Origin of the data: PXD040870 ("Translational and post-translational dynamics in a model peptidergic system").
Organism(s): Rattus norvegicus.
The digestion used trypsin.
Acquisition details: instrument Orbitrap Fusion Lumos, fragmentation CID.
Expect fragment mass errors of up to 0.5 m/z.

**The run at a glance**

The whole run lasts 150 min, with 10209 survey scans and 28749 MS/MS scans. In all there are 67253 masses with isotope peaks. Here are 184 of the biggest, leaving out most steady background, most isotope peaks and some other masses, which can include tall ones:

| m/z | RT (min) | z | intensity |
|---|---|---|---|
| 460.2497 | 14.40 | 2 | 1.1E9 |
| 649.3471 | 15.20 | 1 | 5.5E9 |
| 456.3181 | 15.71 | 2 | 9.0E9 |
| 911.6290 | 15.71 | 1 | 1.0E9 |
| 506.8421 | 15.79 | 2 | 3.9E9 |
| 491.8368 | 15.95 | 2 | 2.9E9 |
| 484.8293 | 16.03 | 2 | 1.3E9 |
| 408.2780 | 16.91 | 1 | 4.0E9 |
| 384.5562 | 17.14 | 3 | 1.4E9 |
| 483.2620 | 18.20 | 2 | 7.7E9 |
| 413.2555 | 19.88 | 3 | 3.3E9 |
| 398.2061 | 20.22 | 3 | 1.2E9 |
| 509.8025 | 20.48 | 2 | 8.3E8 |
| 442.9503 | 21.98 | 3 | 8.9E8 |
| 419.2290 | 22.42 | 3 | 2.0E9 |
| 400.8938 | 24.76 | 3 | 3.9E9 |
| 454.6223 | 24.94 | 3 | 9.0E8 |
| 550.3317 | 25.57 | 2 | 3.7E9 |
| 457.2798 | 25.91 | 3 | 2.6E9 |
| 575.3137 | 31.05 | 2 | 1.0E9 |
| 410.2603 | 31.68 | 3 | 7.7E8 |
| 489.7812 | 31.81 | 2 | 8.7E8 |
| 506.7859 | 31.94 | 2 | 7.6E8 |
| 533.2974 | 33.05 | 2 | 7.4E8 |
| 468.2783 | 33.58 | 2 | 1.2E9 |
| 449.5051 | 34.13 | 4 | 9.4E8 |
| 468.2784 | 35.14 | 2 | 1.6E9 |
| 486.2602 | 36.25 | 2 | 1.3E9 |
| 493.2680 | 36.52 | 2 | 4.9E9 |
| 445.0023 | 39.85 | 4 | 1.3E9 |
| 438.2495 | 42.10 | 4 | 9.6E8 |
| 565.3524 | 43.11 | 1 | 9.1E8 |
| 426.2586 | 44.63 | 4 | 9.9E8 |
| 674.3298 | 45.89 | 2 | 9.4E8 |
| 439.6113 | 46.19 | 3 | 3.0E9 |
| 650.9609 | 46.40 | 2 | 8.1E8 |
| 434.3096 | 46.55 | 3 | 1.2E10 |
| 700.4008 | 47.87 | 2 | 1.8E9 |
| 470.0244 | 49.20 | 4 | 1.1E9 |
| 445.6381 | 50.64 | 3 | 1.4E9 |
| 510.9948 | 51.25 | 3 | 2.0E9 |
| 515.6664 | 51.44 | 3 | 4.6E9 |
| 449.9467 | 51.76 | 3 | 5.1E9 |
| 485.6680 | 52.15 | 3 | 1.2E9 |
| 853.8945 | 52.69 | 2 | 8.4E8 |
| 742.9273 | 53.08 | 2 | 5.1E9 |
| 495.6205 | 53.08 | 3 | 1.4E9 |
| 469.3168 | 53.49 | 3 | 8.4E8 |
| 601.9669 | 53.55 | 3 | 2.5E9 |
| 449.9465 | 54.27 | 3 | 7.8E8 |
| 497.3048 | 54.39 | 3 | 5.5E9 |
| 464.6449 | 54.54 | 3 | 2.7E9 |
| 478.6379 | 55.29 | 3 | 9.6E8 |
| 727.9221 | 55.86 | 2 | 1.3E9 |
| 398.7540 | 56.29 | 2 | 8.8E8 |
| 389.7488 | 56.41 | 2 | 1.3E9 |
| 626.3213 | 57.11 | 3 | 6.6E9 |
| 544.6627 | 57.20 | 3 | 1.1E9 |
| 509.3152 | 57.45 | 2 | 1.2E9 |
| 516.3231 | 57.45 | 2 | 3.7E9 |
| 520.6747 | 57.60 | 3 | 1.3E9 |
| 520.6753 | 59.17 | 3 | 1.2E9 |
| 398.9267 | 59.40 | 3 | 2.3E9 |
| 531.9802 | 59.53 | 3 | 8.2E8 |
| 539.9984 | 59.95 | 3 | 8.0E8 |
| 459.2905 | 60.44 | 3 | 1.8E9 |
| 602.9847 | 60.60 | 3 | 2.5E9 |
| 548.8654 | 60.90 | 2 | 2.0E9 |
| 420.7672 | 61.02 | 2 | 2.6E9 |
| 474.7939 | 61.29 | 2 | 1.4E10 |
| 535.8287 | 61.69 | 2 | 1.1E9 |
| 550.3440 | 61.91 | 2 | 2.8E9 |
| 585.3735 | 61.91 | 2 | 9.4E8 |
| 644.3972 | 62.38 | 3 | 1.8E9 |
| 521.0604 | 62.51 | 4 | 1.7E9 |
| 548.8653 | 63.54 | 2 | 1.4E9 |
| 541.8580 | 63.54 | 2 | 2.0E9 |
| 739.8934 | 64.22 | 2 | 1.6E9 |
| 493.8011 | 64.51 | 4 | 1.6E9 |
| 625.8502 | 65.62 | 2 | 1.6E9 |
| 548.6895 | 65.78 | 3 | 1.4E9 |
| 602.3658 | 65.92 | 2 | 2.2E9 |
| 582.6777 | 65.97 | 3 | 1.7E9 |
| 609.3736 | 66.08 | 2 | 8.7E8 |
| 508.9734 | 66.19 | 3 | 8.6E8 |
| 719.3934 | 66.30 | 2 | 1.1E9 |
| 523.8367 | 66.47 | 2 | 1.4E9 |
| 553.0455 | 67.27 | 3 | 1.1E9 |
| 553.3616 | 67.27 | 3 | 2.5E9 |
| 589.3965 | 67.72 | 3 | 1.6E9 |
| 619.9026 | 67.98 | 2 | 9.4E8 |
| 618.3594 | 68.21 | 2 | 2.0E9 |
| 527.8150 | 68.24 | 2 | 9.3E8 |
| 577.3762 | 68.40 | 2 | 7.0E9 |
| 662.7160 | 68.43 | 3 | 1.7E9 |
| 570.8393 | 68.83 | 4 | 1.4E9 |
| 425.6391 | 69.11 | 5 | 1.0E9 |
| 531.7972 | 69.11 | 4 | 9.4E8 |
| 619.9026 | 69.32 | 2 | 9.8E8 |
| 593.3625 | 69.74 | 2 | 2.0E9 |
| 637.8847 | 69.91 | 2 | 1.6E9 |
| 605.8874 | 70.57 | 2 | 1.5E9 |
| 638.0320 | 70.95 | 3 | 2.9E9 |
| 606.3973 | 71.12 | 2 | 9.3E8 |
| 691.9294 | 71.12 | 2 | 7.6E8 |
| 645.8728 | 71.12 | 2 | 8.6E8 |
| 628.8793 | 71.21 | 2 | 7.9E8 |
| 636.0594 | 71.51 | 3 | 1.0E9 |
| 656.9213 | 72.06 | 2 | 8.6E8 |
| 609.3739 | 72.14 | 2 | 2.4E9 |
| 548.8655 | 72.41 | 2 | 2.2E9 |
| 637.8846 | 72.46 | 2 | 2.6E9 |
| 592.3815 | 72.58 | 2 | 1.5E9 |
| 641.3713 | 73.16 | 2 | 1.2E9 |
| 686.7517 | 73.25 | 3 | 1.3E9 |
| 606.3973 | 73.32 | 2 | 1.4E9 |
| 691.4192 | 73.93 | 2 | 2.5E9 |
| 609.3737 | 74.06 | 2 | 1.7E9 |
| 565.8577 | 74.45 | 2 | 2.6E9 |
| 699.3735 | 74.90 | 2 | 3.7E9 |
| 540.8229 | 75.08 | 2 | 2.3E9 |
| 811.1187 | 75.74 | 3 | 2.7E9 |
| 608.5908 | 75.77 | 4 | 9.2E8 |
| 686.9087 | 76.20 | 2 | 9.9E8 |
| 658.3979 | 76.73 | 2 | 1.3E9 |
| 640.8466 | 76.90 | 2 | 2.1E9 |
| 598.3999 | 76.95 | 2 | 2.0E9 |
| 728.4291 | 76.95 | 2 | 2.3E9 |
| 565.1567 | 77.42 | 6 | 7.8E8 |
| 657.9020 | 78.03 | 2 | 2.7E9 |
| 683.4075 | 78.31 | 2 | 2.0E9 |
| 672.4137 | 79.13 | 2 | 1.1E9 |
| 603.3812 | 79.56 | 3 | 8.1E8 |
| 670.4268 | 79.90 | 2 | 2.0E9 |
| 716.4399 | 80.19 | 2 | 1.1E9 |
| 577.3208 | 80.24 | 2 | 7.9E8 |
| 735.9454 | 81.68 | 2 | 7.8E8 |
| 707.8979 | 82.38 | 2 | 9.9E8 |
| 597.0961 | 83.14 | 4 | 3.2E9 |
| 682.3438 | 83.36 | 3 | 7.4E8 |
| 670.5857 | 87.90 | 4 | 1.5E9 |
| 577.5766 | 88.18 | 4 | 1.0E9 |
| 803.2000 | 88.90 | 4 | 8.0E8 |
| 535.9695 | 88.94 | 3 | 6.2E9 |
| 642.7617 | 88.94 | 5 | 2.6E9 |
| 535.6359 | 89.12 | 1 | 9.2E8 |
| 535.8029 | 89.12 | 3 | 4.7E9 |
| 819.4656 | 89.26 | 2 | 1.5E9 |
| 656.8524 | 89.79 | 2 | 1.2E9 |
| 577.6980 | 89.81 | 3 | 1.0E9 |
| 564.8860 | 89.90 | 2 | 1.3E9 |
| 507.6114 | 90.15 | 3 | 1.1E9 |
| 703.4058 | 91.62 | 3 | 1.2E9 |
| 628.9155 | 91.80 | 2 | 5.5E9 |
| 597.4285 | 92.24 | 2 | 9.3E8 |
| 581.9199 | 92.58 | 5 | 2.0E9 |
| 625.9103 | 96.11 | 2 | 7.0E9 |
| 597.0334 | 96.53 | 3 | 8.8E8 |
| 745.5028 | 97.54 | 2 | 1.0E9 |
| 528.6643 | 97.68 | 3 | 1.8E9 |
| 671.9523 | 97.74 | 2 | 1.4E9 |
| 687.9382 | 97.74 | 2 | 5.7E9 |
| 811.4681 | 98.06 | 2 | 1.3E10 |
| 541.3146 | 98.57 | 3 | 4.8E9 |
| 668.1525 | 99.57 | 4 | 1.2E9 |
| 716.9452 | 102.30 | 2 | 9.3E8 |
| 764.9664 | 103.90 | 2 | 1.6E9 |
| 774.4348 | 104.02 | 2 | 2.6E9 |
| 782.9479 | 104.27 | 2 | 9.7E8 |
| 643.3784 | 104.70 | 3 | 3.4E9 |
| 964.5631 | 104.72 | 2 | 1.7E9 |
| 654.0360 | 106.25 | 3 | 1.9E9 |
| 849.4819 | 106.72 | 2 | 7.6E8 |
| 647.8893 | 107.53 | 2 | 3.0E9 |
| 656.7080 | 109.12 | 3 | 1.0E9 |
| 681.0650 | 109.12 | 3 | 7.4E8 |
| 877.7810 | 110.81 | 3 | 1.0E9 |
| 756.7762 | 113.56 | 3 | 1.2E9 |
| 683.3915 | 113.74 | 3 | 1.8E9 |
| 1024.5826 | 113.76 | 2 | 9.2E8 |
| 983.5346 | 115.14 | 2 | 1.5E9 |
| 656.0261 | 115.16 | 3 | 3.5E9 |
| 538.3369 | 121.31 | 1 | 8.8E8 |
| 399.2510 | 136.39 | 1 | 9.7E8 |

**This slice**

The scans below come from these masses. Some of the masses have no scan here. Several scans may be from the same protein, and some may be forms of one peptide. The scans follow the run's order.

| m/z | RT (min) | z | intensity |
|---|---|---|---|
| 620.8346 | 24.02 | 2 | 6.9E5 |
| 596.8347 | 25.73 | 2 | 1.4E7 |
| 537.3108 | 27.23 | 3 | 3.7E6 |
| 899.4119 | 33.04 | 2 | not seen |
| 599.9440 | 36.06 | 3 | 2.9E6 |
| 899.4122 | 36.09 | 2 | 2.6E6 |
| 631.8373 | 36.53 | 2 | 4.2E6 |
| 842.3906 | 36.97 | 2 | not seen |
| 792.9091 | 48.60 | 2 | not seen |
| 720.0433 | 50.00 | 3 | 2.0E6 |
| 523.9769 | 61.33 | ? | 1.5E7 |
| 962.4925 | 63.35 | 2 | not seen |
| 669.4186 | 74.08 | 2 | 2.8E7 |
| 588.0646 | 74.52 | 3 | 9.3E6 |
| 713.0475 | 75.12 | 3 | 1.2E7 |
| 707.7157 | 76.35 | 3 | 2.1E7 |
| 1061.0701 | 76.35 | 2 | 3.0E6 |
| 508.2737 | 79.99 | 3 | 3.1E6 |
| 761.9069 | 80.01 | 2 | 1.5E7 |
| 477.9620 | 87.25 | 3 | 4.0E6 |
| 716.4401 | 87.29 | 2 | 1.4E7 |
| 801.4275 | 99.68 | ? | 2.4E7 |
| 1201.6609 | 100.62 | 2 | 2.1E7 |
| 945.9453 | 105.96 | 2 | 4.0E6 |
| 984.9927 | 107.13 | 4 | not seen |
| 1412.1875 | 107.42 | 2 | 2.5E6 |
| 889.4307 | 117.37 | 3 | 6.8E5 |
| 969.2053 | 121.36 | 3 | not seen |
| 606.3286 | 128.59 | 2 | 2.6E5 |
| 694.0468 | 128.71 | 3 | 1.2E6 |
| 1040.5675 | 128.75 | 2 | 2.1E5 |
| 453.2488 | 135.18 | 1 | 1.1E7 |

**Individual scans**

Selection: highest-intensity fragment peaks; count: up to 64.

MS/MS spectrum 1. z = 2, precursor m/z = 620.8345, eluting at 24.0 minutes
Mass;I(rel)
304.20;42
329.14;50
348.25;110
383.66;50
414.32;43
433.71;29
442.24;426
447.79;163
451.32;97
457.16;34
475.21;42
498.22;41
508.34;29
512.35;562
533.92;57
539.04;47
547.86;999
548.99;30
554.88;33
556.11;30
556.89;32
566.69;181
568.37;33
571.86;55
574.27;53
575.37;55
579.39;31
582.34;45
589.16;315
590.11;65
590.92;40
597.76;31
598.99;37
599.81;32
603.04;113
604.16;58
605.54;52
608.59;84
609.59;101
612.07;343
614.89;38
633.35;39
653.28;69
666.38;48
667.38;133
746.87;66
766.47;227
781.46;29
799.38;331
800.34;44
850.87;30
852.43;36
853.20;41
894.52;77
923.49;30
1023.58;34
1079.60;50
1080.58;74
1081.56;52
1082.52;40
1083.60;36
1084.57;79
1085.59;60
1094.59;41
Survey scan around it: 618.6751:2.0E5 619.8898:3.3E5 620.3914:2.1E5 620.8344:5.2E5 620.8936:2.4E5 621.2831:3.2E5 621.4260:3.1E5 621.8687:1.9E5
Annotated peaks:
y_4: 475.21
y_5: 574.27
y_7: 799.38
b_1: 442.24
b_3: 667.38
b_4: 766.47
b_5: 894.52
b_5^2+: 447.79
b_6: 1023.58
b_6^2+: 512.35
b_7: 1094.59
b_7^2+: 547.86
y_3-H2O: 329.14
y_4-H2O: 457.16
y_7-H2O: 781.46
a_1: 414.32
p-H2O^2+: 612.07
y_7 isotope: 800.34
Plausible peptides:
- (tmtpro)-HPQVQEAQ (confidence 0.99)
Source protein: Medium-chain acyl-CoA ligase ACSF2, mitochondrial (Acsf2, Q499N5)

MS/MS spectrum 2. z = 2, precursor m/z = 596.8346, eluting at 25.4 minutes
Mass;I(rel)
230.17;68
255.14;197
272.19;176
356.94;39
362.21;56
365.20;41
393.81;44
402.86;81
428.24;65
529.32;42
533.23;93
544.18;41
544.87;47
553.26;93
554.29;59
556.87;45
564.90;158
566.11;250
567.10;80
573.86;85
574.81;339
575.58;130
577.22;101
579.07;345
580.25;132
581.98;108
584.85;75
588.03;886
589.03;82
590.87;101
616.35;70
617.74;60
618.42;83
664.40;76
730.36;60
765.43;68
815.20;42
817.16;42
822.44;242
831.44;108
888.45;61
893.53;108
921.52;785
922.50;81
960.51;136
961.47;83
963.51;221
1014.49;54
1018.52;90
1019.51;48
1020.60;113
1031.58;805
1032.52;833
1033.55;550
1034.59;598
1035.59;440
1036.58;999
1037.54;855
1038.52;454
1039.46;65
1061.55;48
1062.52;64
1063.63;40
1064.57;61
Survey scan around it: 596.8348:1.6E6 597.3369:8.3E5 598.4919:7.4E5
Annotated peaks:
y_2: 272.19
y_4: 428.24
y_5: 529.32
y_6: 616.35
y_7: 730.36
y_8: 831.44
b_1: 362.21
b_3: 577.22
b_4: 664.40
b_5: 765.43
b_6: 822.44
b_7: 921.52
b_8: 1018.52
y_2-NH3: 255.14
a_7: 893.53
p-H2O^2+: 588.03
b_7 isotope: 922.50
b_8 isotope: 1019.51
Plausible peptides:
- (tmtpro)-GTNSTGVPR (confidence 0.99)
Source protein: Synaptic vesicle 2-related protein (Svop, Q9Z2I7)

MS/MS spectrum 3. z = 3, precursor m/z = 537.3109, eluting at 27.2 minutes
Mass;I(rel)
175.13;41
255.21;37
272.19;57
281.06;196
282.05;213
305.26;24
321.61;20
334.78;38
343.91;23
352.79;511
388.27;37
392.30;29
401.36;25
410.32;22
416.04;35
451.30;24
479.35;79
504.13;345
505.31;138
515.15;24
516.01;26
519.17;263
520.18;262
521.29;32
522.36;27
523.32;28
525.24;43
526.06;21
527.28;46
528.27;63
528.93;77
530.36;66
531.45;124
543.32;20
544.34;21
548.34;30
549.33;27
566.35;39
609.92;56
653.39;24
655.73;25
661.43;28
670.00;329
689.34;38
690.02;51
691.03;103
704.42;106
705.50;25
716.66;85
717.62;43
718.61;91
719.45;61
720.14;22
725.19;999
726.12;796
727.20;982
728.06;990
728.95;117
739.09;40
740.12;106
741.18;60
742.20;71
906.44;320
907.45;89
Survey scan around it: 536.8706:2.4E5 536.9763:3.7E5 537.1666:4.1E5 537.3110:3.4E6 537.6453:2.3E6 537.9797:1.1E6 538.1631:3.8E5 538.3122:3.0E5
Annotated peaks:
y_1: 175.13
y_2: 272.19
y_4^2+: 410.32
y_7^2+: 566.35
y_8^2+: 609.92
b_1: 392.30
b_2: 479.35
b_4^2+: 352.79
b_7^2+: 670.00
b_8^2+: 718.61
a_2: 451.30
a_3: 548.34
y_3 or b_4: 704.42
b_6 or y_5: 906.44
p-H2O^3+: 531.45
Plausible peptides:
- (tmtpro)-SSPQSDK(tmtpro)PR (confidence 0.99)
Source protein: Disabled homolog 1 (Dab1, Q8CJH2)

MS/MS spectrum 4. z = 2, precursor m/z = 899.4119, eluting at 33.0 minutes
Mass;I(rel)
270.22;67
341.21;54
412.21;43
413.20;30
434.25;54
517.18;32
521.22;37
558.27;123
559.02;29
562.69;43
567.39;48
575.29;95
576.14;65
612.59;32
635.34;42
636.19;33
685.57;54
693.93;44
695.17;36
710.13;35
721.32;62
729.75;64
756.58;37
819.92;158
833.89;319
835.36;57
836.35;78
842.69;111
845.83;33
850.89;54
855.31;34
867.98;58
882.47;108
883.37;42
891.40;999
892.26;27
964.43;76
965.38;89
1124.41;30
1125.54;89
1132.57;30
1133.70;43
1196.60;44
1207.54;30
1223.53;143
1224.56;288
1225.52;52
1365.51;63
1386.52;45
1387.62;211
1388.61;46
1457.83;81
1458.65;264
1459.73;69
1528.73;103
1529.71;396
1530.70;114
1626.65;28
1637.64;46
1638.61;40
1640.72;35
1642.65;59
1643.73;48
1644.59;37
Annotated peaks:
y_2: 270.22
y_3: 341.21
y_4: 412.21
y_5: 575.29
b_1: 434.25
b_2: 521.22
b_3: 635.34
b_5: 836.35
b_6: 964.43
b_7: 1124.41
b_8: 1223.53
b_9: 1386.52
b_10: 1457.83
b_11: 1528.73
y_5-NH3: 558.27
Plausible peptides:
- (tmtpro)-ESNSNQC(cam)VYAAHN (confidence 0.99)
Source protein: Excitatory amino acid transporter 2 (Slc1a2, P31596)

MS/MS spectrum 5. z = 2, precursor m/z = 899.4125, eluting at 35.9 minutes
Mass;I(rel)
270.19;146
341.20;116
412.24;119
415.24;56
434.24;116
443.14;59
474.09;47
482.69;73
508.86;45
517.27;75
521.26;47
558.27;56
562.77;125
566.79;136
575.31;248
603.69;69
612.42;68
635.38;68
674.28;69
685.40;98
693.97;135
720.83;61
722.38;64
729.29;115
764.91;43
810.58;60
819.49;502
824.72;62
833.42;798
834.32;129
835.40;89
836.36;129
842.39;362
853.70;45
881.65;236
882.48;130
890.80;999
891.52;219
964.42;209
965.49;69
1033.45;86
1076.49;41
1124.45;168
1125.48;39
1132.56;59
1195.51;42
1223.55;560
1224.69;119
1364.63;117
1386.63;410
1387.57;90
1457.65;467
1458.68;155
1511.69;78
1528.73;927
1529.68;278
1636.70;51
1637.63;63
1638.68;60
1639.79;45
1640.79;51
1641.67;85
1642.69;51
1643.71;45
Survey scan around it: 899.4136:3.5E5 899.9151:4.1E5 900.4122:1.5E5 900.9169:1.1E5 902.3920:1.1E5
Same precursor as scan 4, but 3 min later. The peaks in common include scan 4's b_8, b_9, b_10, b_11, y_2, y_3, y_4 and y_5.
Annotated peaks:
y_2: 270.19
y_3: 341.20
y_4: 412.24
y_5: 575.31
y_6: 674.28
y_7: 834.32
y_9: 1076.49
y_12: 1364.63
b_1: 434.24
b_2: 521.26
b_3: 635.38
b_4: 722.38
b_5: 836.36
b_6: 964.42
b_7: 1124.45
b_8: 1223.55
b_9: 1386.63
b_10: 1457.65
b_11: 1528.73
b_12^2+: 833.42
y_5-NH3: 558.27
b_5-NH3: 819.49
b_11-NH3: 1511.69
a_8: 1195.51
p-H2O^2+: 890.80
y_7 isotope: 835.40
b_6 isotope: 965.49
b_7 isotope: 1125.48
b_8 isotope: 1224.69
b_9 isotope: 1387.57
b_10 isotope: 1458.68
b_11 isotope: 1529.68
Plausible peptides:
- (tmtpro)-ESNSNQC(cam)VYAAHN (confidence 0.99)
Source protein: Excitatory amino acid transporter 2 (Slc1a2, P31596)

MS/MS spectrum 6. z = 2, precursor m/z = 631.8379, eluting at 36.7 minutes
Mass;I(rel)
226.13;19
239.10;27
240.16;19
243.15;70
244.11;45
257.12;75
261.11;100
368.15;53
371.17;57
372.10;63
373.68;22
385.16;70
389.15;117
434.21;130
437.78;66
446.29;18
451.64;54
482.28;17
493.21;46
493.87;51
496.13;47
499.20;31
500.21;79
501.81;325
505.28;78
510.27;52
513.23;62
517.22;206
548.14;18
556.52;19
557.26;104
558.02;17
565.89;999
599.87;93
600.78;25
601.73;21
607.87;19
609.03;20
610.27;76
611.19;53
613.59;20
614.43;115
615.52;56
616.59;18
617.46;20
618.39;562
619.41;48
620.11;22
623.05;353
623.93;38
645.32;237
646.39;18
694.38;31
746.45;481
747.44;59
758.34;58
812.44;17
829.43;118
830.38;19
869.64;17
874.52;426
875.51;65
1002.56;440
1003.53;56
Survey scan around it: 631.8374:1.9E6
Annotated peaks:
y_2: 261.11
y_3: 389.15
y_4: 517.22
y_5: 645.32
y_6: 758.34
y_7: 829.43
b_1: 434.21
b_2: 505.28
b_3: 618.39
b_4: 746.45
b_5: 874.52
b_6: 1002.56
y_2-H2O: 243.15
y_3-H2O: 371.17
y_3-NH3: 372.10
y_4-H2O: 499.20
y_4-NH3: 500.21
p-H2O^2+: 623.05
b_3 isotope: 619.41
y_5 isotope: 646.39
b_4 isotope: 747.44
y_7 isotope: 830.38
b_5 isotope: 875.51
b_6 isotope: 1003.53
Plausible peptides:
- (tmtpro)-EAIQQQQN (confidence 0.99)
Source protein: Tight junction protein ZO-1 (Tjp1, A0A0G2K2P5)

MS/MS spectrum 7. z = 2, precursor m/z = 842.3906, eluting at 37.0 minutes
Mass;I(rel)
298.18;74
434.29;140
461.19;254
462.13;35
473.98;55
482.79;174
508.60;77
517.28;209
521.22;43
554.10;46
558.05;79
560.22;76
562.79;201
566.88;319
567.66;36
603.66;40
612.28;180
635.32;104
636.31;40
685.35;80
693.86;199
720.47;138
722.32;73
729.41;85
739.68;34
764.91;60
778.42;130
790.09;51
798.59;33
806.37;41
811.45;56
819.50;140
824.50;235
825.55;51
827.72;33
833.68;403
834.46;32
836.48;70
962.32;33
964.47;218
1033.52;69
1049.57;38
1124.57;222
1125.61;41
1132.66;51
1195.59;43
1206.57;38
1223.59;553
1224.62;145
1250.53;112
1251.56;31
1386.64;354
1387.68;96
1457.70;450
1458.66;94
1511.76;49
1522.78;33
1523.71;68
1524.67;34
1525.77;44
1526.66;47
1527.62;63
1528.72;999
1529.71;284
Relative to scan 4, this peptide measures about 114.04 Da lighter. Shared peaks include that scan's b_3, b_5, b_6, b_7, b_8, b_9, b_10 and b_11. Moved by the same mass: scan 4's y_4 to 298.18 (y_3 here), y_5 to 461.19 (y_4 here).
Annotated peaks:
y_3: 298.18
y_4: 461.19
y_5: 560.22
y_6: 720.47
y_8: 962.32
y_9: 1049.57
y_11: 1250.53
b_1: 434.29
b_2: 521.22
b_3: 635.32
b_4: 722.32
b_5: 836.48
b_6: 964.47
b_7: 1124.57
b_8: 1223.59
b_9: 1386.64
b_10: 1457.70
b_11: 1528.72
b_5-NH3: 819.50
b_8-NH3: 1206.57
b_11-NH3: 1511.76
a_8: 1195.59
p-H2O^2+: 833.68
y_4 isotope: 462.13
b_3 isotope: 636.31
b_7 isotope: 1125.61
b_8 isotope: 1224.62
y_11 isotope: 1251.56
b_9 isotope: 1387.68
b_10 isotope: 1458.66
b_11 isotope: 1529.71
Plausible peptides:
- (tmtpro)-ESNSNQC(cam)VYAAH (confidence 0.99)
Source protein: Excitatory amino acid transporter 2 (Slc1a2, P31596)

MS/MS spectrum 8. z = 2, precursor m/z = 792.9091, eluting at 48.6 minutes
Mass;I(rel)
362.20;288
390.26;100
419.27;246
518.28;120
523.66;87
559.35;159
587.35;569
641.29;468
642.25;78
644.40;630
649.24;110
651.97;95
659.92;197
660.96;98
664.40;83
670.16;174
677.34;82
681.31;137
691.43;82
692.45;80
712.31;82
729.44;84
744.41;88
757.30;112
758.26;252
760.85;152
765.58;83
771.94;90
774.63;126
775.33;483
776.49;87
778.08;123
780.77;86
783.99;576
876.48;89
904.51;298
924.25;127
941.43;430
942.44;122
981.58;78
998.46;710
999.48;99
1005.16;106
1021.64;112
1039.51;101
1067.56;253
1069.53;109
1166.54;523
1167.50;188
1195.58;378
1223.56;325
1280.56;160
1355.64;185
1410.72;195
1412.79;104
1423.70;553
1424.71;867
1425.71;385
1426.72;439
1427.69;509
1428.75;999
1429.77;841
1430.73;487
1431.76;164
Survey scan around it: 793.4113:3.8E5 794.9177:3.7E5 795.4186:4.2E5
Annotated peaks:
y_3: 390.26
y_4: 518.28
y_5: 681.31
y_7: 941.43
y_8: 998.46
y_9: 1069.53
y_10: 1166.54
y_11: 1223.56
b_1: 362.20
b_2: 419.27
b_4: 587.35
b_5: 644.40
b_7: 904.51
b_8: 1067.56
b_9: 1195.58
b_11: 1410.72
y_8-NH3: 981.58
a_4: 559.35
a_7: 876.48
a_8: 1039.51
p-H2O^2+: 783.99
y_7 isotope: 942.44
y_8 isotope: 999.48
y_10 isotope: 1167.50
Plausible peptides:
- (tmtpro)-GGPAGPYYQSQR (confidence 0.99)
Source protein: Nondiscriminating glutamyl-tRNA synthetase EARS2, mitochondrial (Ears2, M0RAI4)

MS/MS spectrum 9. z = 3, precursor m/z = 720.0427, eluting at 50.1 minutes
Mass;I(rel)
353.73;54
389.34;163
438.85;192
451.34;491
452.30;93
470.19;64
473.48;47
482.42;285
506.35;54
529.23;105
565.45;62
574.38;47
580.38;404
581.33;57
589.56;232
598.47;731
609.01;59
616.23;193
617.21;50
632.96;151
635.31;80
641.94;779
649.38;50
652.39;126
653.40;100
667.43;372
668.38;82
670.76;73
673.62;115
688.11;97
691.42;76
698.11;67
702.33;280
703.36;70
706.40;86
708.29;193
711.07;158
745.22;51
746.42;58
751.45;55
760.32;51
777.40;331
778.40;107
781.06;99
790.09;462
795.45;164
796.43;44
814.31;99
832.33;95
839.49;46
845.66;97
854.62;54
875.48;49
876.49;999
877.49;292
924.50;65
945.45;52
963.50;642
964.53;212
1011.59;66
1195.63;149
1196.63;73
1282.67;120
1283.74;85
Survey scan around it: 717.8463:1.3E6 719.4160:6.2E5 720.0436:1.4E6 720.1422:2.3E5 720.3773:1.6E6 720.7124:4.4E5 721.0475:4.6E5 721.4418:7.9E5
Annotated peaks:
y_1: 451.34
y_2: 580.38
y_3: 667.43
y_4: 795.45
y_5: 924.50
y_6: 1011.59
y_6^2+: 506.35
y_8: 1195.63
y_8^2+: 598.47
y_9: 1282.67
y_9^2+: 641.94
y_10^2+: 691.42
b_3: 635.31
b_4: 706.40
b_5: 777.40
b_6: 876.49
b_6^2+: 438.85
b_7: 963.50
b_7^2+: 482.42
b_9^2+: 574.38
b_12^2+: 746.42
b_13^2+: 790.09
b_14^2+: 854.62
y_3-H2O: 649.38
y_8-H2O^2+: 589.56
y_9-H2O^2+: 632.96
b_5-NH3: 760.32
b_7-H2O: 945.45
b_9-H2O^2+: 565.45
b_10-H2O^2+: 609.01
b_11-H2O^2+: 673.62
b_13-H2O^2+: 781.06
b_14-H2O^2+: 845.66
b_5^2+ or y_4-H2O^2+: 389.34
y_1 isotope: 452.30
y_2 isotope: 581.33
y_3 isotope: 668.38
y_4 isotope: 796.43
b_6 isotope: 877.49
b_7 isotope: 964.53
y_8 isotope: 1196.63
y_9 isotope: 1283.74
Plausible peptides:
- (tmtpro)-SQDAAVSPSSEQSEK(tmtpro) (confidence 0.99)
Source protein: Zc3hc1 protein (Zc3hc1, B2RYM6)

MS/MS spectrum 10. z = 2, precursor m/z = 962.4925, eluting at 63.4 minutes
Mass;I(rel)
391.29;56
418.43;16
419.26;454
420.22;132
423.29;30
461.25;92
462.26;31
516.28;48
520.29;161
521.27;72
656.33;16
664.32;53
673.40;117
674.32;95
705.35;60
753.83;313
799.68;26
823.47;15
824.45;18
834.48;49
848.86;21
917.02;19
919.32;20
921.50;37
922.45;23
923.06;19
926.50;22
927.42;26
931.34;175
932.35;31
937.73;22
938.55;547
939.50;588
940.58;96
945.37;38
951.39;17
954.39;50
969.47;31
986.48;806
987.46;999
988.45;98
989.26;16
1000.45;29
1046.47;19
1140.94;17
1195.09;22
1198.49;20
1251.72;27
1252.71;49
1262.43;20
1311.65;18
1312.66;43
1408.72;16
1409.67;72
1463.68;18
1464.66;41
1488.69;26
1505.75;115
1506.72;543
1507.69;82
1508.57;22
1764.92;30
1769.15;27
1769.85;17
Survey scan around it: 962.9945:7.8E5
Annotated peaks:
y_4: 461.25
y_6: 673.40
y_9: 986.48
y_14: 1505.75
y_14^2+: 753.83
b_1: 419.26
b_2: 516.28
b_5: 823.47
b_6: 938.55
b_9: 1251.72
b_11: 1463.68
y_9-NH3: 969.47
y_14-NH3: 1488.69
b_6-NH3: 921.50
a_1: 391.29
b_1 isotope: 420.22
y_4 isotope: 462.26
b_6-NH3 isotope: 922.45
Plausible peptides:
- (tmtpro)-NPPPLDPSEPDNTAR (confidence 0.99)
Source protein: Lipoyl synthase, mitochondrial (Lias, Q5XIH4)

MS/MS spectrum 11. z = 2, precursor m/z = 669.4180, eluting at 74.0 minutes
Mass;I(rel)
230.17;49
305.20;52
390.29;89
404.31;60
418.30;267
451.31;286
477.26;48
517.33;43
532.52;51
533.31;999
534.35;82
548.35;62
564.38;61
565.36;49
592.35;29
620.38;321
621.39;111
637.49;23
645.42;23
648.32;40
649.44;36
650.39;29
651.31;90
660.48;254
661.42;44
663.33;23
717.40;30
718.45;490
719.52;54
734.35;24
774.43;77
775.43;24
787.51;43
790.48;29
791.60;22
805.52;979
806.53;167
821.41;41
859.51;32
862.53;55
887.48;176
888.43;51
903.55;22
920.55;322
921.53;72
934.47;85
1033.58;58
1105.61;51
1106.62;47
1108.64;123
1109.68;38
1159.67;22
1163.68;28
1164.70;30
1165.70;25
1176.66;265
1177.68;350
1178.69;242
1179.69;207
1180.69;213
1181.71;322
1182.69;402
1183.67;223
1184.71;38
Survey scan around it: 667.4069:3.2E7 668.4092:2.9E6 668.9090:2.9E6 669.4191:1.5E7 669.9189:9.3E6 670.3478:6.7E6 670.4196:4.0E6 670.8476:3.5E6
Annotated peaks:
y_1: 451.31
y_2: 564.38
y_3: 621.39
y_4: 718.45
y_5: 805.52
y_6: 920.55
b_1: 418.30
b_2: 533.31
b_3: 620.38
b_4: 717.40
b_5: 774.43
b_6: 887.48
y_5-H2O: 787.51
y_6-NH3: 903.55
a_1: 390.29
a_3: 592.35
a_6: 859.51
p-H2O^2+: 660.48
b_2 isotope: 534.35
y_4 isotope: 719.52
b_5 isotope: 775.43
y_5 isotope: 806.53
b_6 isotope: 888.43
y_6 isotope: 921.53
Plausible peptides:
- (tmtpro)-IDSPGLK(tmtpro) (confidence 0.99)
Source protein: Tight junction protein ZO-1 (Tjp1, A0A0G2K2P5)

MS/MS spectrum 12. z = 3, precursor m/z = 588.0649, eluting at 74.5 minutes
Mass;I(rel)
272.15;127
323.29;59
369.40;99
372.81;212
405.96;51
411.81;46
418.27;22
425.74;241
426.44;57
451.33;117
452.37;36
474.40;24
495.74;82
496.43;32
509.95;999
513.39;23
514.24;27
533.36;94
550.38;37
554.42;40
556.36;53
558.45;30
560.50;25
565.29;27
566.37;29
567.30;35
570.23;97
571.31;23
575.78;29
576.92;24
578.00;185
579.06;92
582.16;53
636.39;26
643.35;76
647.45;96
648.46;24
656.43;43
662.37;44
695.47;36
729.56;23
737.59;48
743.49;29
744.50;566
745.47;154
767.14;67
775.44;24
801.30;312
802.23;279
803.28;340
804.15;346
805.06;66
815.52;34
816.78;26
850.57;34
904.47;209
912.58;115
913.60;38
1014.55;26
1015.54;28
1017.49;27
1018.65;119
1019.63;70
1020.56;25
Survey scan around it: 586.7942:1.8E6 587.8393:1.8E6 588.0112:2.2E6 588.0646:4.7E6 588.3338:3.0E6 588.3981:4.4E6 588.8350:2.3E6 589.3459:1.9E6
Annotated peaks:
y_1: 451.33
y_2: 550.38
y_3: 647.45
y_4: 744.50
y_4^2+: 372.81
y_5: 815.52
y_6: 912.58
y_7^2+: 513.39
b_1: 737.59
b_1^2+: 369.40
b_2: 850.57
b_2^2+: 425.74
b_4: 1018.65
b_4^2+: 509.95
b_5^2+: 558.45
b_7^2+: 656.43
y_2-NH3: 533.36
y_1 isotope: 452.37
y_3 isotope: 648.46
y_4 isotope: 745.47
y_6 isotope: 913.60
b_4 isotope: 1019.63
Plausible peptides:
- (tmtpro)-K(tmtpro)LPAPPVK(tmtpro) (confidence 0.99)
Source protein: Rab effector MyRIP (Myrip, Q7TNY7)

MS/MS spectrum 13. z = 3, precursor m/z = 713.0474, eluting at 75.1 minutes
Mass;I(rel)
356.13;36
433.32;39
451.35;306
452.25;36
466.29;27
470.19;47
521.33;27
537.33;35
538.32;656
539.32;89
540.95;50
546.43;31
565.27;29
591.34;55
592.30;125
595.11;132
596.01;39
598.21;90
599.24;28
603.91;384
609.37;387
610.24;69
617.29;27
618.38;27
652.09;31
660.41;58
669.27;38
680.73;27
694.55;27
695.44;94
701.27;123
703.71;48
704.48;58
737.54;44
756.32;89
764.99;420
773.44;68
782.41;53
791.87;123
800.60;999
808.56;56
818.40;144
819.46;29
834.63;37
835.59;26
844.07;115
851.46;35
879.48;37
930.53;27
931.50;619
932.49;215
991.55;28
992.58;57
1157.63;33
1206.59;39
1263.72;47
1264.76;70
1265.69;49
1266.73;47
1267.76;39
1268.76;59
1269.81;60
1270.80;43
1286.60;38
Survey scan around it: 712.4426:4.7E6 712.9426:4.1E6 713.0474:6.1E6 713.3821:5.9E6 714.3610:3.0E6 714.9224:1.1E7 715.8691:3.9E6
Annotated peaks:
y_1: 451.35
y_2: 538.32
y_3: 609.37
y_4: 737.54
y_5: 851.46
y_8: 1206.59
y_8^2+: 603.91
y_9^2+: 660.41
y_11^2+: 773.44
b_3: 592.30
b_5: 818.40
b_6: 931.50
b_8: 1157.63
b_9: 1286.60
b_10^2+: 701.27
b_11^2+: 764.99
b_12^2+: 800.60
b_13^2+: 844.07
y_1-H2O: 433.32
y_3-H2O: 591.34
y_8-H2O^2+ or y_8-NH3^2+: 595.11
b_11-H2O^2+ or b_11-NH3^2+: 756.32
b_12-H2O^2+ or b_12-NH3^2+: 791.87
y_1 isotope: 452.25
y_2 isotope: 539.32
y_3 isotope: 610.24
b_5 isotope: 819.46
b_6 isotope: 932.49
Plausible peptides:
- (tmtpro)-TDAPELPEENQASK(tmtpro) (confidence 0.99)
Source protein: Complement C5 (C5, P08650)

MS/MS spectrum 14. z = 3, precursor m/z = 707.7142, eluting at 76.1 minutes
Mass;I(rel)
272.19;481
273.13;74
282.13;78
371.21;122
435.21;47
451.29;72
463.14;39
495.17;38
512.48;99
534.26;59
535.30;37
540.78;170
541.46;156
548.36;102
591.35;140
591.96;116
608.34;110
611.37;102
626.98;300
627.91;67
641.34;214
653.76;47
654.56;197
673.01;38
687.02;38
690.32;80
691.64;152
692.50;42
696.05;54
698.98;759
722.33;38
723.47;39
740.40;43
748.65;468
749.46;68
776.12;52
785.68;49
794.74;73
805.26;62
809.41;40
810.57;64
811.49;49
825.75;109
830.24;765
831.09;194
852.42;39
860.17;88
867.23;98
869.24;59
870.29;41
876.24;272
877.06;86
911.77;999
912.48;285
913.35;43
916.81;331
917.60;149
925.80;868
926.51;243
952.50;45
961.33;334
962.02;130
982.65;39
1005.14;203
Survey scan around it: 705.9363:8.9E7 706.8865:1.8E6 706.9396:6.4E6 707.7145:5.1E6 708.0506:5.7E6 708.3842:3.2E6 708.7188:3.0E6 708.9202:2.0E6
Annotated peaks:
y_2: 272.19
y_3: 371.21
y_4: 534.26
y_8^2+: 591.35
y_9^2+: 626.98
y_10^2+: 691.64
y_11^2+: 748.65
y_12^2+: 830.24
y_13^2+: 911.77
y_14^2+: 961.33
y_14^3+: 641.34
b_4: 463.14
b_6: 740.40
b_13^2+: 876.24
b_14^2+: 925.80
b_3-H2O: 282.13
b_6-H2O: 722.33
b_7-NH3: 852.42
b_13-H2O^2+: 867.23
y_6^2+ or b_9-H2O^2+: 512.48
b_10-H2O^2+ or y_7^2+: 540.78
b_5-H2O or y_13^3+: 608.34
Plausible peptides:
- ISVYYNEATGGK(tmtpro)YVPR (confidence 0.99)
Source protein: Tubulin beta-5 chain (Tubb5, P69897)

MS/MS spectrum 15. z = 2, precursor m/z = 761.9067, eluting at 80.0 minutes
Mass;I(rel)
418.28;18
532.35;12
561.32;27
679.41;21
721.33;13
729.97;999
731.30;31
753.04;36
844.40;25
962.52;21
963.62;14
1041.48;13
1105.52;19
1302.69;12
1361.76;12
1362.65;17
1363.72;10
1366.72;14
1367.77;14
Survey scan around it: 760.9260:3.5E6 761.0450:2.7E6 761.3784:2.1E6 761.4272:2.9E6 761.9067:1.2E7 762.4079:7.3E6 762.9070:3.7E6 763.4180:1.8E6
Annotated peaks:
y_4: 561.32
y_7: 844.40
b_1: 418.28
b_2: 532.35
b_3: 679.41
b_6: 962.52
p-H2O^2+: 753.04
b_6 isotope: 963.62
Plausible peptides:
- (tmtpro)-LNM(ox)PGELC(cam)IR (confidence 0.90)
Source protein: Medium-chain acyl-CoA ligase ACSF2, mitochondrial (Acsf2, Q499N5)

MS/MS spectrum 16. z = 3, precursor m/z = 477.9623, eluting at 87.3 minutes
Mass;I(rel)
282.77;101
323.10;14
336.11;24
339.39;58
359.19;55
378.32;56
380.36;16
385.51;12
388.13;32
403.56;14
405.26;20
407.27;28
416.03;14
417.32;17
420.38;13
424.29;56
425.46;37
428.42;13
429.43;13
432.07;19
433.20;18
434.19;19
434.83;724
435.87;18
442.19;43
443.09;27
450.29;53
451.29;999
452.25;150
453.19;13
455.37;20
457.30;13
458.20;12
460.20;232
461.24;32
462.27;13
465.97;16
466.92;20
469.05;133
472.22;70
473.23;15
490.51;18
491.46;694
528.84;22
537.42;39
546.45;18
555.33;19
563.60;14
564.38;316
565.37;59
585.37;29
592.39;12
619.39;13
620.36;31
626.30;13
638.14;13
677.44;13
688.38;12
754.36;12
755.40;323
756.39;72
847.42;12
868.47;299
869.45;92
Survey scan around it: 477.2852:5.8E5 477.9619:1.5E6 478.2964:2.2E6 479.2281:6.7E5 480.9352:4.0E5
Annotated peaks:
y_1: 451.29
y_2: 564.38
y_2^2+: 282.77
y_3^2+: 339.39
b_4: 755.40
b_4^2+: 378.32
b_5: 868.47
b_5^2+: 434.83
b_6^2+: 491.46
b_2-H2O: 537.42
y_1 isotope: 452.25
y_2 isotope: 565.37
b_4 isotope: 756.39
b_5 isotope: 869.45
Plausible peptides:
- (tmtpro)-SYAELIK(tmtpro) (confidence 0.98)
Source protein: Ubiquitin carboxyl-terminal hydrolase 15 (Usp15, Q9R085)

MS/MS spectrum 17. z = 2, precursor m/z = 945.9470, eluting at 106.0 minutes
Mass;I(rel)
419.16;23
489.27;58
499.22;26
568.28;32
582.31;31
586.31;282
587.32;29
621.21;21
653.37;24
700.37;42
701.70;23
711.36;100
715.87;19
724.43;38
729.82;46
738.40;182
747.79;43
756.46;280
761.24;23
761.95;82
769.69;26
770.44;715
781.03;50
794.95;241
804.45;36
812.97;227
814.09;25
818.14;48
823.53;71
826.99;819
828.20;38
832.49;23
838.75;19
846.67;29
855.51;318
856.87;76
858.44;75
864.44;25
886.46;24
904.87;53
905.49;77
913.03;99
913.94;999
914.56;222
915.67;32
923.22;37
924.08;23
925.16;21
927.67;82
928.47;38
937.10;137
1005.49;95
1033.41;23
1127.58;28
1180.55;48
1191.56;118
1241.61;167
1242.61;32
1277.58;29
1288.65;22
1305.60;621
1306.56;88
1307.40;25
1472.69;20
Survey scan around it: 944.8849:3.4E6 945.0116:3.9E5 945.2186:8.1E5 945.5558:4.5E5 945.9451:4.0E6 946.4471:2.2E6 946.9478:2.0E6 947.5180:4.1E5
Annotated peaks:
y_4: 489.27
y_5: 586.31
y_6: 700.37
y_7: 886.46
y_8: 1033.41
y_9: 1180.55
y_11: 1472.69
b_1: 419.16
b_2: 582.31
b_3: 711.36
b_4: 858.44
b_5: 1005.49
b_6: 1191.56
b_7: 1305.60
b_9^2+: 770.44
b_10^2+: 826.99
b_11^2+: 855.51
y_5-H2O: 568.28
b_7-NH3: 1288.65
a_7: 1277.58
p-H2O^2+: 937.10
y_5 isotope: 587.32
b_7 isotope: 1306.56
Plausible peptides:
- (tmtpro)-NYEFM(ox)WNPHLGY (confidence 0.99)
Source protein: Creatine kinase B-type (Ckb, P07335)

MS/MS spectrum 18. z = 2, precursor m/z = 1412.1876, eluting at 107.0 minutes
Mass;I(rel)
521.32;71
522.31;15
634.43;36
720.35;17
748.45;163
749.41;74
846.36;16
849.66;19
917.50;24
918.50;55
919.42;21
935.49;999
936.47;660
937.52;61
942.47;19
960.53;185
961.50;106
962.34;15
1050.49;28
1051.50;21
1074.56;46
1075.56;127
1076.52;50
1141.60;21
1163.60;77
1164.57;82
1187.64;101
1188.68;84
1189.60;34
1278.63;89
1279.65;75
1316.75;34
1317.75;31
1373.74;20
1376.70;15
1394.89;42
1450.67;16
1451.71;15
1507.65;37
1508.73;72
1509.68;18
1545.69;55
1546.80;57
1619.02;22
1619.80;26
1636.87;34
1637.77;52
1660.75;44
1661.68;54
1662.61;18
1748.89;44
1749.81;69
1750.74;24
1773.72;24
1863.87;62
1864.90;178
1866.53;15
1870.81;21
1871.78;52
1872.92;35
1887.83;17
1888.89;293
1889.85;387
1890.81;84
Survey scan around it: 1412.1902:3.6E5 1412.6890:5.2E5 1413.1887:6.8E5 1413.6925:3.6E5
Annotated peaks:
y_8: 935.49
y_9: 1050.49
y_10: 1163.60
y_11: 1278.63
y_13: 1450.67
y_14: 1507.65
y_16: 1748.89
y_17: 1863.87
b_2: 521.32
b_3: 634.43
b_4: 748.45
b_6: 960.53
b_7: 1075.56
b_9: 1316.75
b_10: 1373.74
b_12: 1545.69
b_13: 1660.75
b_14: 1773.72
b_15: 1888.89
y_8-H2O: 917.50
y_8-NH3: 918.50
y_12-NH3: 1376.70
b_6-H2O: 942.47
b_15-H2O: 1870.81
b_15-NH3: 1871.78
b_2 isotope: 522.31
b_4 isotope: 749.41
y_8-NH3 isotope: 919.42
y_8 isotope: 936.47
b_6 isotope: 961.50
y_9 isotope: 1051.50
b_7 isotope: 1076.52
y_11 isotope: 1279.65
b_9 isotope: 1317.75
y_13 isotope: 1451.71
b_12 isotope: 1546.80
b_13 isotope: 1661.68
b_15-NH3 isotope: 1872.92
b_15 isotope: 1889.85
Plausible peptides:
- (tmtpro)-TDLNPDN(deam)LQGGDDLDPNYVLSSR (confidence 0.50)
- (tmtpro)-TDLNPDNLQ(deam)GGDDLDPNYVLSSR (confidence 0.50)
Localization is not certain.
Source protein: Creatine kinase B-type (Ckb, P07335)

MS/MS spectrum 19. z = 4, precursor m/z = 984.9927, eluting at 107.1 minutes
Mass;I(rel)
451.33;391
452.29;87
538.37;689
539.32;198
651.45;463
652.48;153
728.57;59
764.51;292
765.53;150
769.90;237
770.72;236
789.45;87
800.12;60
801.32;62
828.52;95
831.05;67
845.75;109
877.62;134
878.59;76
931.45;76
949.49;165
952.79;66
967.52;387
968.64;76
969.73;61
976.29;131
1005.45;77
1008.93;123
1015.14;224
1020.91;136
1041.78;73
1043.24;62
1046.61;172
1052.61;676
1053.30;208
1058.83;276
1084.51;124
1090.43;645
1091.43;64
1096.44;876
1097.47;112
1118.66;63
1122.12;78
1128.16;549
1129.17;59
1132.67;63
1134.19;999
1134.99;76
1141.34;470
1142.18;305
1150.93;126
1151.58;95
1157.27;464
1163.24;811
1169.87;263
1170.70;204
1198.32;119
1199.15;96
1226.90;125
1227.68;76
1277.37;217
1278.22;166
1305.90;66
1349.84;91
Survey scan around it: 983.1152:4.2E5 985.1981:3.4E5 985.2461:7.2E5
Annotated peaks:
y_1: 451.33
y_2: 538.37
y_3: 651.45
y_4: 764.51
y_5: 877.62
y_14^2+: 800.12
b_16^2+: 1084.51
b_17^2+: 1141.34
b_18^2+: 1169.87
b_19^2+: 1198.32
b_20^2+: 1226.90
b_21^2+: 1277.37
b_22^2+: 1305.90
y_15^2+ or y_22^3+: 828.52
y_1 isotope: 452.29
y_2 isotope: 539.32
y_3 isotope: 652.48
y_4 isotope: 765.53
y_5 isotope: 878.59
Plausible peptides:
- (tmtpro)-EAESC(cam)DC(cam)LQGFQLTHSLGGGTGSGM(ox)GTLLISK(tmtpro) with an M+1 precursor (confidence 0.90)
Source protein: Tubulin beta-5 chain (Tubb5, P69897) (or a close relative)

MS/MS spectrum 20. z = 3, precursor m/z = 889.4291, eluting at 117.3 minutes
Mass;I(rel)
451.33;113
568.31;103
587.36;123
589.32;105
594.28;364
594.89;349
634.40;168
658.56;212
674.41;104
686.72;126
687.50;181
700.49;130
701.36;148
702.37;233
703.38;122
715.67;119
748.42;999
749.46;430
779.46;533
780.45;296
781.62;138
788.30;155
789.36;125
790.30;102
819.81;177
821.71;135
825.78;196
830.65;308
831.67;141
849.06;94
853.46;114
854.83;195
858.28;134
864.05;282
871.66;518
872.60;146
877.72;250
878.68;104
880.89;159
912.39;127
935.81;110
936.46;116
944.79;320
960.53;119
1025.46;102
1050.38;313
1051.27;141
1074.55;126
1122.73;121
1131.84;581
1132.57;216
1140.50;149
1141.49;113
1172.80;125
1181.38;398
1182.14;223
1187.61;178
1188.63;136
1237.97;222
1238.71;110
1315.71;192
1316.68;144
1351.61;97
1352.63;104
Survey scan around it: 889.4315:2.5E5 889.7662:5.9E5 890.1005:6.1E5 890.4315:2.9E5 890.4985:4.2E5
Annotated peaks:
y_5: 568.31
y_7: 779.46
y_13: 1351.61
b_3: 634.40
b_4: 748.42
b_6: 960.53
b_7: 1074.55
b_8: 1187.61
b_9: 1315.71
b_11^2+: 715.67
b_13^2+: 830.65
b_15^2+: 944.79
b_17^2+: 1050.38
b_18^2+: 1131.84
b_19^2+: 1181.38
b_18-H2O^2+ or y_10: 1122.73
b_4 isotope: 749.46
y_7 isotope: 780.45
b_8 isotope: 1188.63
b_9 isotope: 1316.68
y_13 isotope: 1352.63
Plausible peptides:
- (tmtpro)-TDLNPDNLQGGDDLDPNYVLSS (confidence 0.90)
Source protein: Creatine kinase B-type (Ckb, P07335)

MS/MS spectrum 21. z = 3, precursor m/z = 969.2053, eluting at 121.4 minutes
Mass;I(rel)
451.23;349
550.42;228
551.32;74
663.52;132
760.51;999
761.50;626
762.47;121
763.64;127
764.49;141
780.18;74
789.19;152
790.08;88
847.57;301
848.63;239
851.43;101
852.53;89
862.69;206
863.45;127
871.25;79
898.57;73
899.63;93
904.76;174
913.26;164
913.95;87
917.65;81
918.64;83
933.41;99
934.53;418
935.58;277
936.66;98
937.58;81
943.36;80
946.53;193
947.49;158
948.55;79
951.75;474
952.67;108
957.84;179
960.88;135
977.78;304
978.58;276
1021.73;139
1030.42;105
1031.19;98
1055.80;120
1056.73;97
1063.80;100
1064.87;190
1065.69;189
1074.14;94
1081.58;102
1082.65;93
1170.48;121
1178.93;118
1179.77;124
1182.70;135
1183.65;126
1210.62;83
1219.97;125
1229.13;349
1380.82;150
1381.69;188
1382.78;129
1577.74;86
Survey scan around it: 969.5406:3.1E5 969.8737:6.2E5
Annotated peaks:
y_1: 451.23
y_2: 550.42
y_3: 663.52
y_4: 760.51
y_5: 847.57
y_6: 934.53
y_7: 1081.58
y_8: 1182.70
y_11^2+: 763.64
y_14^2+: 899.63
y_15^2+: 943.36
b_4: 764.49
b_5: 851.43
b_7: 1021.73
b_11: 1380.82
b_13^2+: 789.19
b_14^2+: 862.69
b_15^2+: 913.26
b_17^2+: 1030.42
y_6-NH3: 917.65
b_6-H2O: 946.53
b_13-H2O^2+: 780.18
b_16-H2O^2+: 977.78
b_20^2+ or y_20-H2O^2+: 1178.93
y_2 isotope: 551.32
y_4 isotope: 761.50
y_6 isotope: 935.58
y_8 isotope: 1183.65
Plausible peptides:
- (tmtpro)-VQMTSLGSTGNPVFTFSSPIVK(tmtpro) (confidence 0.99)
Source protein: Nuclear pore complex protein Nup153 (Nup153, P49791)

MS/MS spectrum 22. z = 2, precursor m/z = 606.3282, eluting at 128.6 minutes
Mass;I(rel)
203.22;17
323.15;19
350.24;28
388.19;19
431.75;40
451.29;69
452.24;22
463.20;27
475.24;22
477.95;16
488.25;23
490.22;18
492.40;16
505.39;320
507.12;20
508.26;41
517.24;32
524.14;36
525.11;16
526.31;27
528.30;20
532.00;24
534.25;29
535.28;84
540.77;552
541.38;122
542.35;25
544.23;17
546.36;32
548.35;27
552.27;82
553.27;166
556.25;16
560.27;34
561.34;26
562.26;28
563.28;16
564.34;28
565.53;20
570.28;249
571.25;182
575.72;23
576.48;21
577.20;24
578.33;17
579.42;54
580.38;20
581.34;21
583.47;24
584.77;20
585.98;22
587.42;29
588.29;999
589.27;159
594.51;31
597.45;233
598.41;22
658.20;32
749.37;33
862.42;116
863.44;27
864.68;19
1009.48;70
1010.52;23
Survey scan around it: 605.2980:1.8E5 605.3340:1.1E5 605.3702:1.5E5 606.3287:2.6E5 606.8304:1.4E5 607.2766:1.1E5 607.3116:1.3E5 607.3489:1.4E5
Annotated peaks:
y_3: 350.24
y_4: 463.20
y_5: 562.26
b_2: 535.28
b_4: 749.37
b_5: 862.42
b_6: 1009.48
b_2-H2O: 517.24
p-H2O^2+: 597.45
b_5 isotope: 863.44
b_6 isotope: 1010.52
Plausible peptides:
- (tmtpro)-DDDVLFAL (confidence 0.90)
Source protein: Target of myb1 homolog (Chicken) (Tom1, Q5XI21)

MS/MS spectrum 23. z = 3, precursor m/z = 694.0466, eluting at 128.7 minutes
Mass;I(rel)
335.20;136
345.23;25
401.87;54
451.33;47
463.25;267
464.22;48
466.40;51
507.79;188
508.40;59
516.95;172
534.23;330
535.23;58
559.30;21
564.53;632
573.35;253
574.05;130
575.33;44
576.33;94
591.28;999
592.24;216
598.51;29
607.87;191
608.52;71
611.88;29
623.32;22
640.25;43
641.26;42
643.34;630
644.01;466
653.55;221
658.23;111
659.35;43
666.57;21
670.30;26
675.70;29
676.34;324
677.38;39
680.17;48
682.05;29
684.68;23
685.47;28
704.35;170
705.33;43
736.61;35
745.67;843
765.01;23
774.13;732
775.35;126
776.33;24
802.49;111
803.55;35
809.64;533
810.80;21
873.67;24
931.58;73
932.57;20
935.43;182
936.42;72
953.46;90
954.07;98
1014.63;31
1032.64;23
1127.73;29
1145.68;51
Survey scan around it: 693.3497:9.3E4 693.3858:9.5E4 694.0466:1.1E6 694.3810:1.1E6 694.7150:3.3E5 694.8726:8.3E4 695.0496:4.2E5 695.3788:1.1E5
Annotated peaks:
y_2: 335.20
y_3: 463.25
y_4: 534.23
y_5: 591.28
y_6: 704.35
y_7: 775.35
y_8: 935.43
y_10^2+: 575.33
b_3: 576.33
b_6: 931.58
b_7: 1032.64
b_7^2+: 516.95
b_8: 1145.68
b_9^2+: 653.55
b_11^2+: 745.67
b_12^2+: 774.13
b_13^2+: 809.64
b_14^2+: 873.67
b_15^2+: 953.46
b_7-H2O: 1014.63
b_8-H2O: 1127.73
b_8-H2O^2+: 564.53
b_8^2+ or y_5-H2O: 573.35
b_5 or y_14^2+: 802.49
y_3 isotope: 464.22
y_4 isotope: 535.23
y_5 isotope: 592.24
y_6 isotope: 705.33
y_7 isotope: 776.33
b_6 isotope: 932.57
y_8 isotope: 936.42
Plausible peptides:
- (tmtpro)-TAVLIETLC(cam)ALGAQC(cam)R (confidence 0.99)
Source protein: S-adenosylhomocysteine hydrolase-like protein 1 (Ahcyl1, B5DFN2)

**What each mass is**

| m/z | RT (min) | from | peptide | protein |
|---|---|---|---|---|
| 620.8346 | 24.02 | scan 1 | (tmtpro)-HPQVQEAQ | Acsf2 |
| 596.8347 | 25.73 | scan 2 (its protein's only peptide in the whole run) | (tmtpro)-GTNSTGVPR | Svop (rests on one peptide) |
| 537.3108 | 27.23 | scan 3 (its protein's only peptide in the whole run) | (tmtpro)-SSPQSDK(tmtpro)PR | Dab1 (rests on one peptide) |
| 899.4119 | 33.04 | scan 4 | (tmtpro)-ESNSNQC(cam)VYAAHN | Slc1a2 |
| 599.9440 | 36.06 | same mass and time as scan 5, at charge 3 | (tmtpro)-ESNSNQC(cam)VYAAHN | Slc1a2 |
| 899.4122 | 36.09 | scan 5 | (tmtpro)-ESNSNQC(cam)VYAAHN | Slc1a2 |
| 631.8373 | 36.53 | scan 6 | (tmtpro)-EAIQQQQN | Tjp1 |
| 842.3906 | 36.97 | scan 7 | (tmtpro)-ESNSNQC(cam)VYAAH | Slc1a2 |
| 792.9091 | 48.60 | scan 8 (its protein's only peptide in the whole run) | (tmtpro)-GGPAGPYYQSQR | Ears2 (rests on one peptide) |
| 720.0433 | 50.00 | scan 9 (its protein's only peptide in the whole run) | (tmtpro)-SQDAAVSPSSEQSEK(tmtpro) | Zc3hc1 (rests on one peptide) |
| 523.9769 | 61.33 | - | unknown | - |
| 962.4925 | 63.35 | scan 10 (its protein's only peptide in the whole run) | (tmtpro)-NPPPLDPSEPDNTAR | Lias (rests on one peptide) |
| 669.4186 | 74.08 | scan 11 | (tmtpro)-IDSPGLK(tmtpro) | Tjp1 |
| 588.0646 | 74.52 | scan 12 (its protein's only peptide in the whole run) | (tmtpro)-K(tmtpro)LPAPPVK(tmtpro) | Myrip (rests on one peptide) |
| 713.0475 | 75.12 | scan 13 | (tmtpro)-TDAPELPEENQASK(tmtpro) | C5 |
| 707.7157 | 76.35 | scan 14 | ISVYYNEATGGK(tmtpro)YVPR | Tubb5 |
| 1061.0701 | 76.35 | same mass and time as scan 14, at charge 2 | ISVYYNEATGGK(tmtpro)YVPR | Tubb5 |
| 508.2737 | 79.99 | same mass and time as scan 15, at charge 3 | (tmtpro)-LNM(ox)PGELC(cam)IR | Acsf2 |
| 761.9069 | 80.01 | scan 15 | (tmtpro)-LNM(ox)PGELC(cam)IR | Acsf2 |
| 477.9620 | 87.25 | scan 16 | (tmtpro)-SYAELIK(tmtpro) | Usp15 |
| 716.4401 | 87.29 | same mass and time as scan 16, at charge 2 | (tmtpro)-SYAELIK(tmtpro) | Usp15 |
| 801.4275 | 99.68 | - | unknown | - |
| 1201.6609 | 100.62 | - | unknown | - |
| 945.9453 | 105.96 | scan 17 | (tmtpro)-NYEFM(ox)WNPHLGY | Ckb |
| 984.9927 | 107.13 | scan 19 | (tmtpro)-EAESC(cam)DC(cam)LQGFQLTHSLGGGTGSGM(ox)GTLLISK(tmtpro) with an M+1 precursor | Tubb5 (or a close relative) |
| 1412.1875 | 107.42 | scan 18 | (tmtpro)-TDLNPDN(deam)LQGGDDLDPNYVLSSR (site uncertain) | Ckb |
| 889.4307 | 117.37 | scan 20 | (tmtpro)-TDLNPDNLQGGDDLDPNYVLSS | Ckb |
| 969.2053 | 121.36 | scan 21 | (tmtpro)-VQMTSLGSTGNPVFTFSSPIVK(tmtpro) | Nup153 |
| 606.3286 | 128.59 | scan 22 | (tmtpro)-DDDVLFAL | Tom1 |
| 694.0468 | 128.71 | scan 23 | (tmtpro)-TAVLIETLC(cam)ALGAQC(cam)R | Ahcyl1 |
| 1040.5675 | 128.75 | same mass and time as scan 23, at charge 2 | (tmtpro)-TAVLIETLC(cam)ALGAQC(cam)R | Ahcyl1 |
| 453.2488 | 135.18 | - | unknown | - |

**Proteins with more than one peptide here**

- Scans 1 and 15: 2 peptides of Medium-chain acyl-CoA ligase ACSF2, mitochondrial (Acsf2, Q499N5). These scans cover residues 455-464 and 532-539 of its 615 residues.
- Scans 4, 5 and 7: 2 peptides of Excitatory amino acid transporter 2 (Slc1a2, P31596). These scans cover residues 530-542 of its 573 residues.
- Scans 6 and 11: 2 peptides of Tight junction protein ZO-1 (Tjp1, A0A0G2K2P5). These scans cover residues 788-795 and 910-916 of its 1765 residues.
- Scans 14 and 19: 2 peptides of Tubulin beta-5 chain (Tubb5, P69897). These scans cover residues 47-62 and 123-154 of its 444 residues. 1 of the peptides could also come from a close relative.
- Scans 17, 18 and 20: 3 peptides of Creatine kinase B-type (Ckb, P07335). These scans cover residues 108-130 and 268-279 of its 381 residues.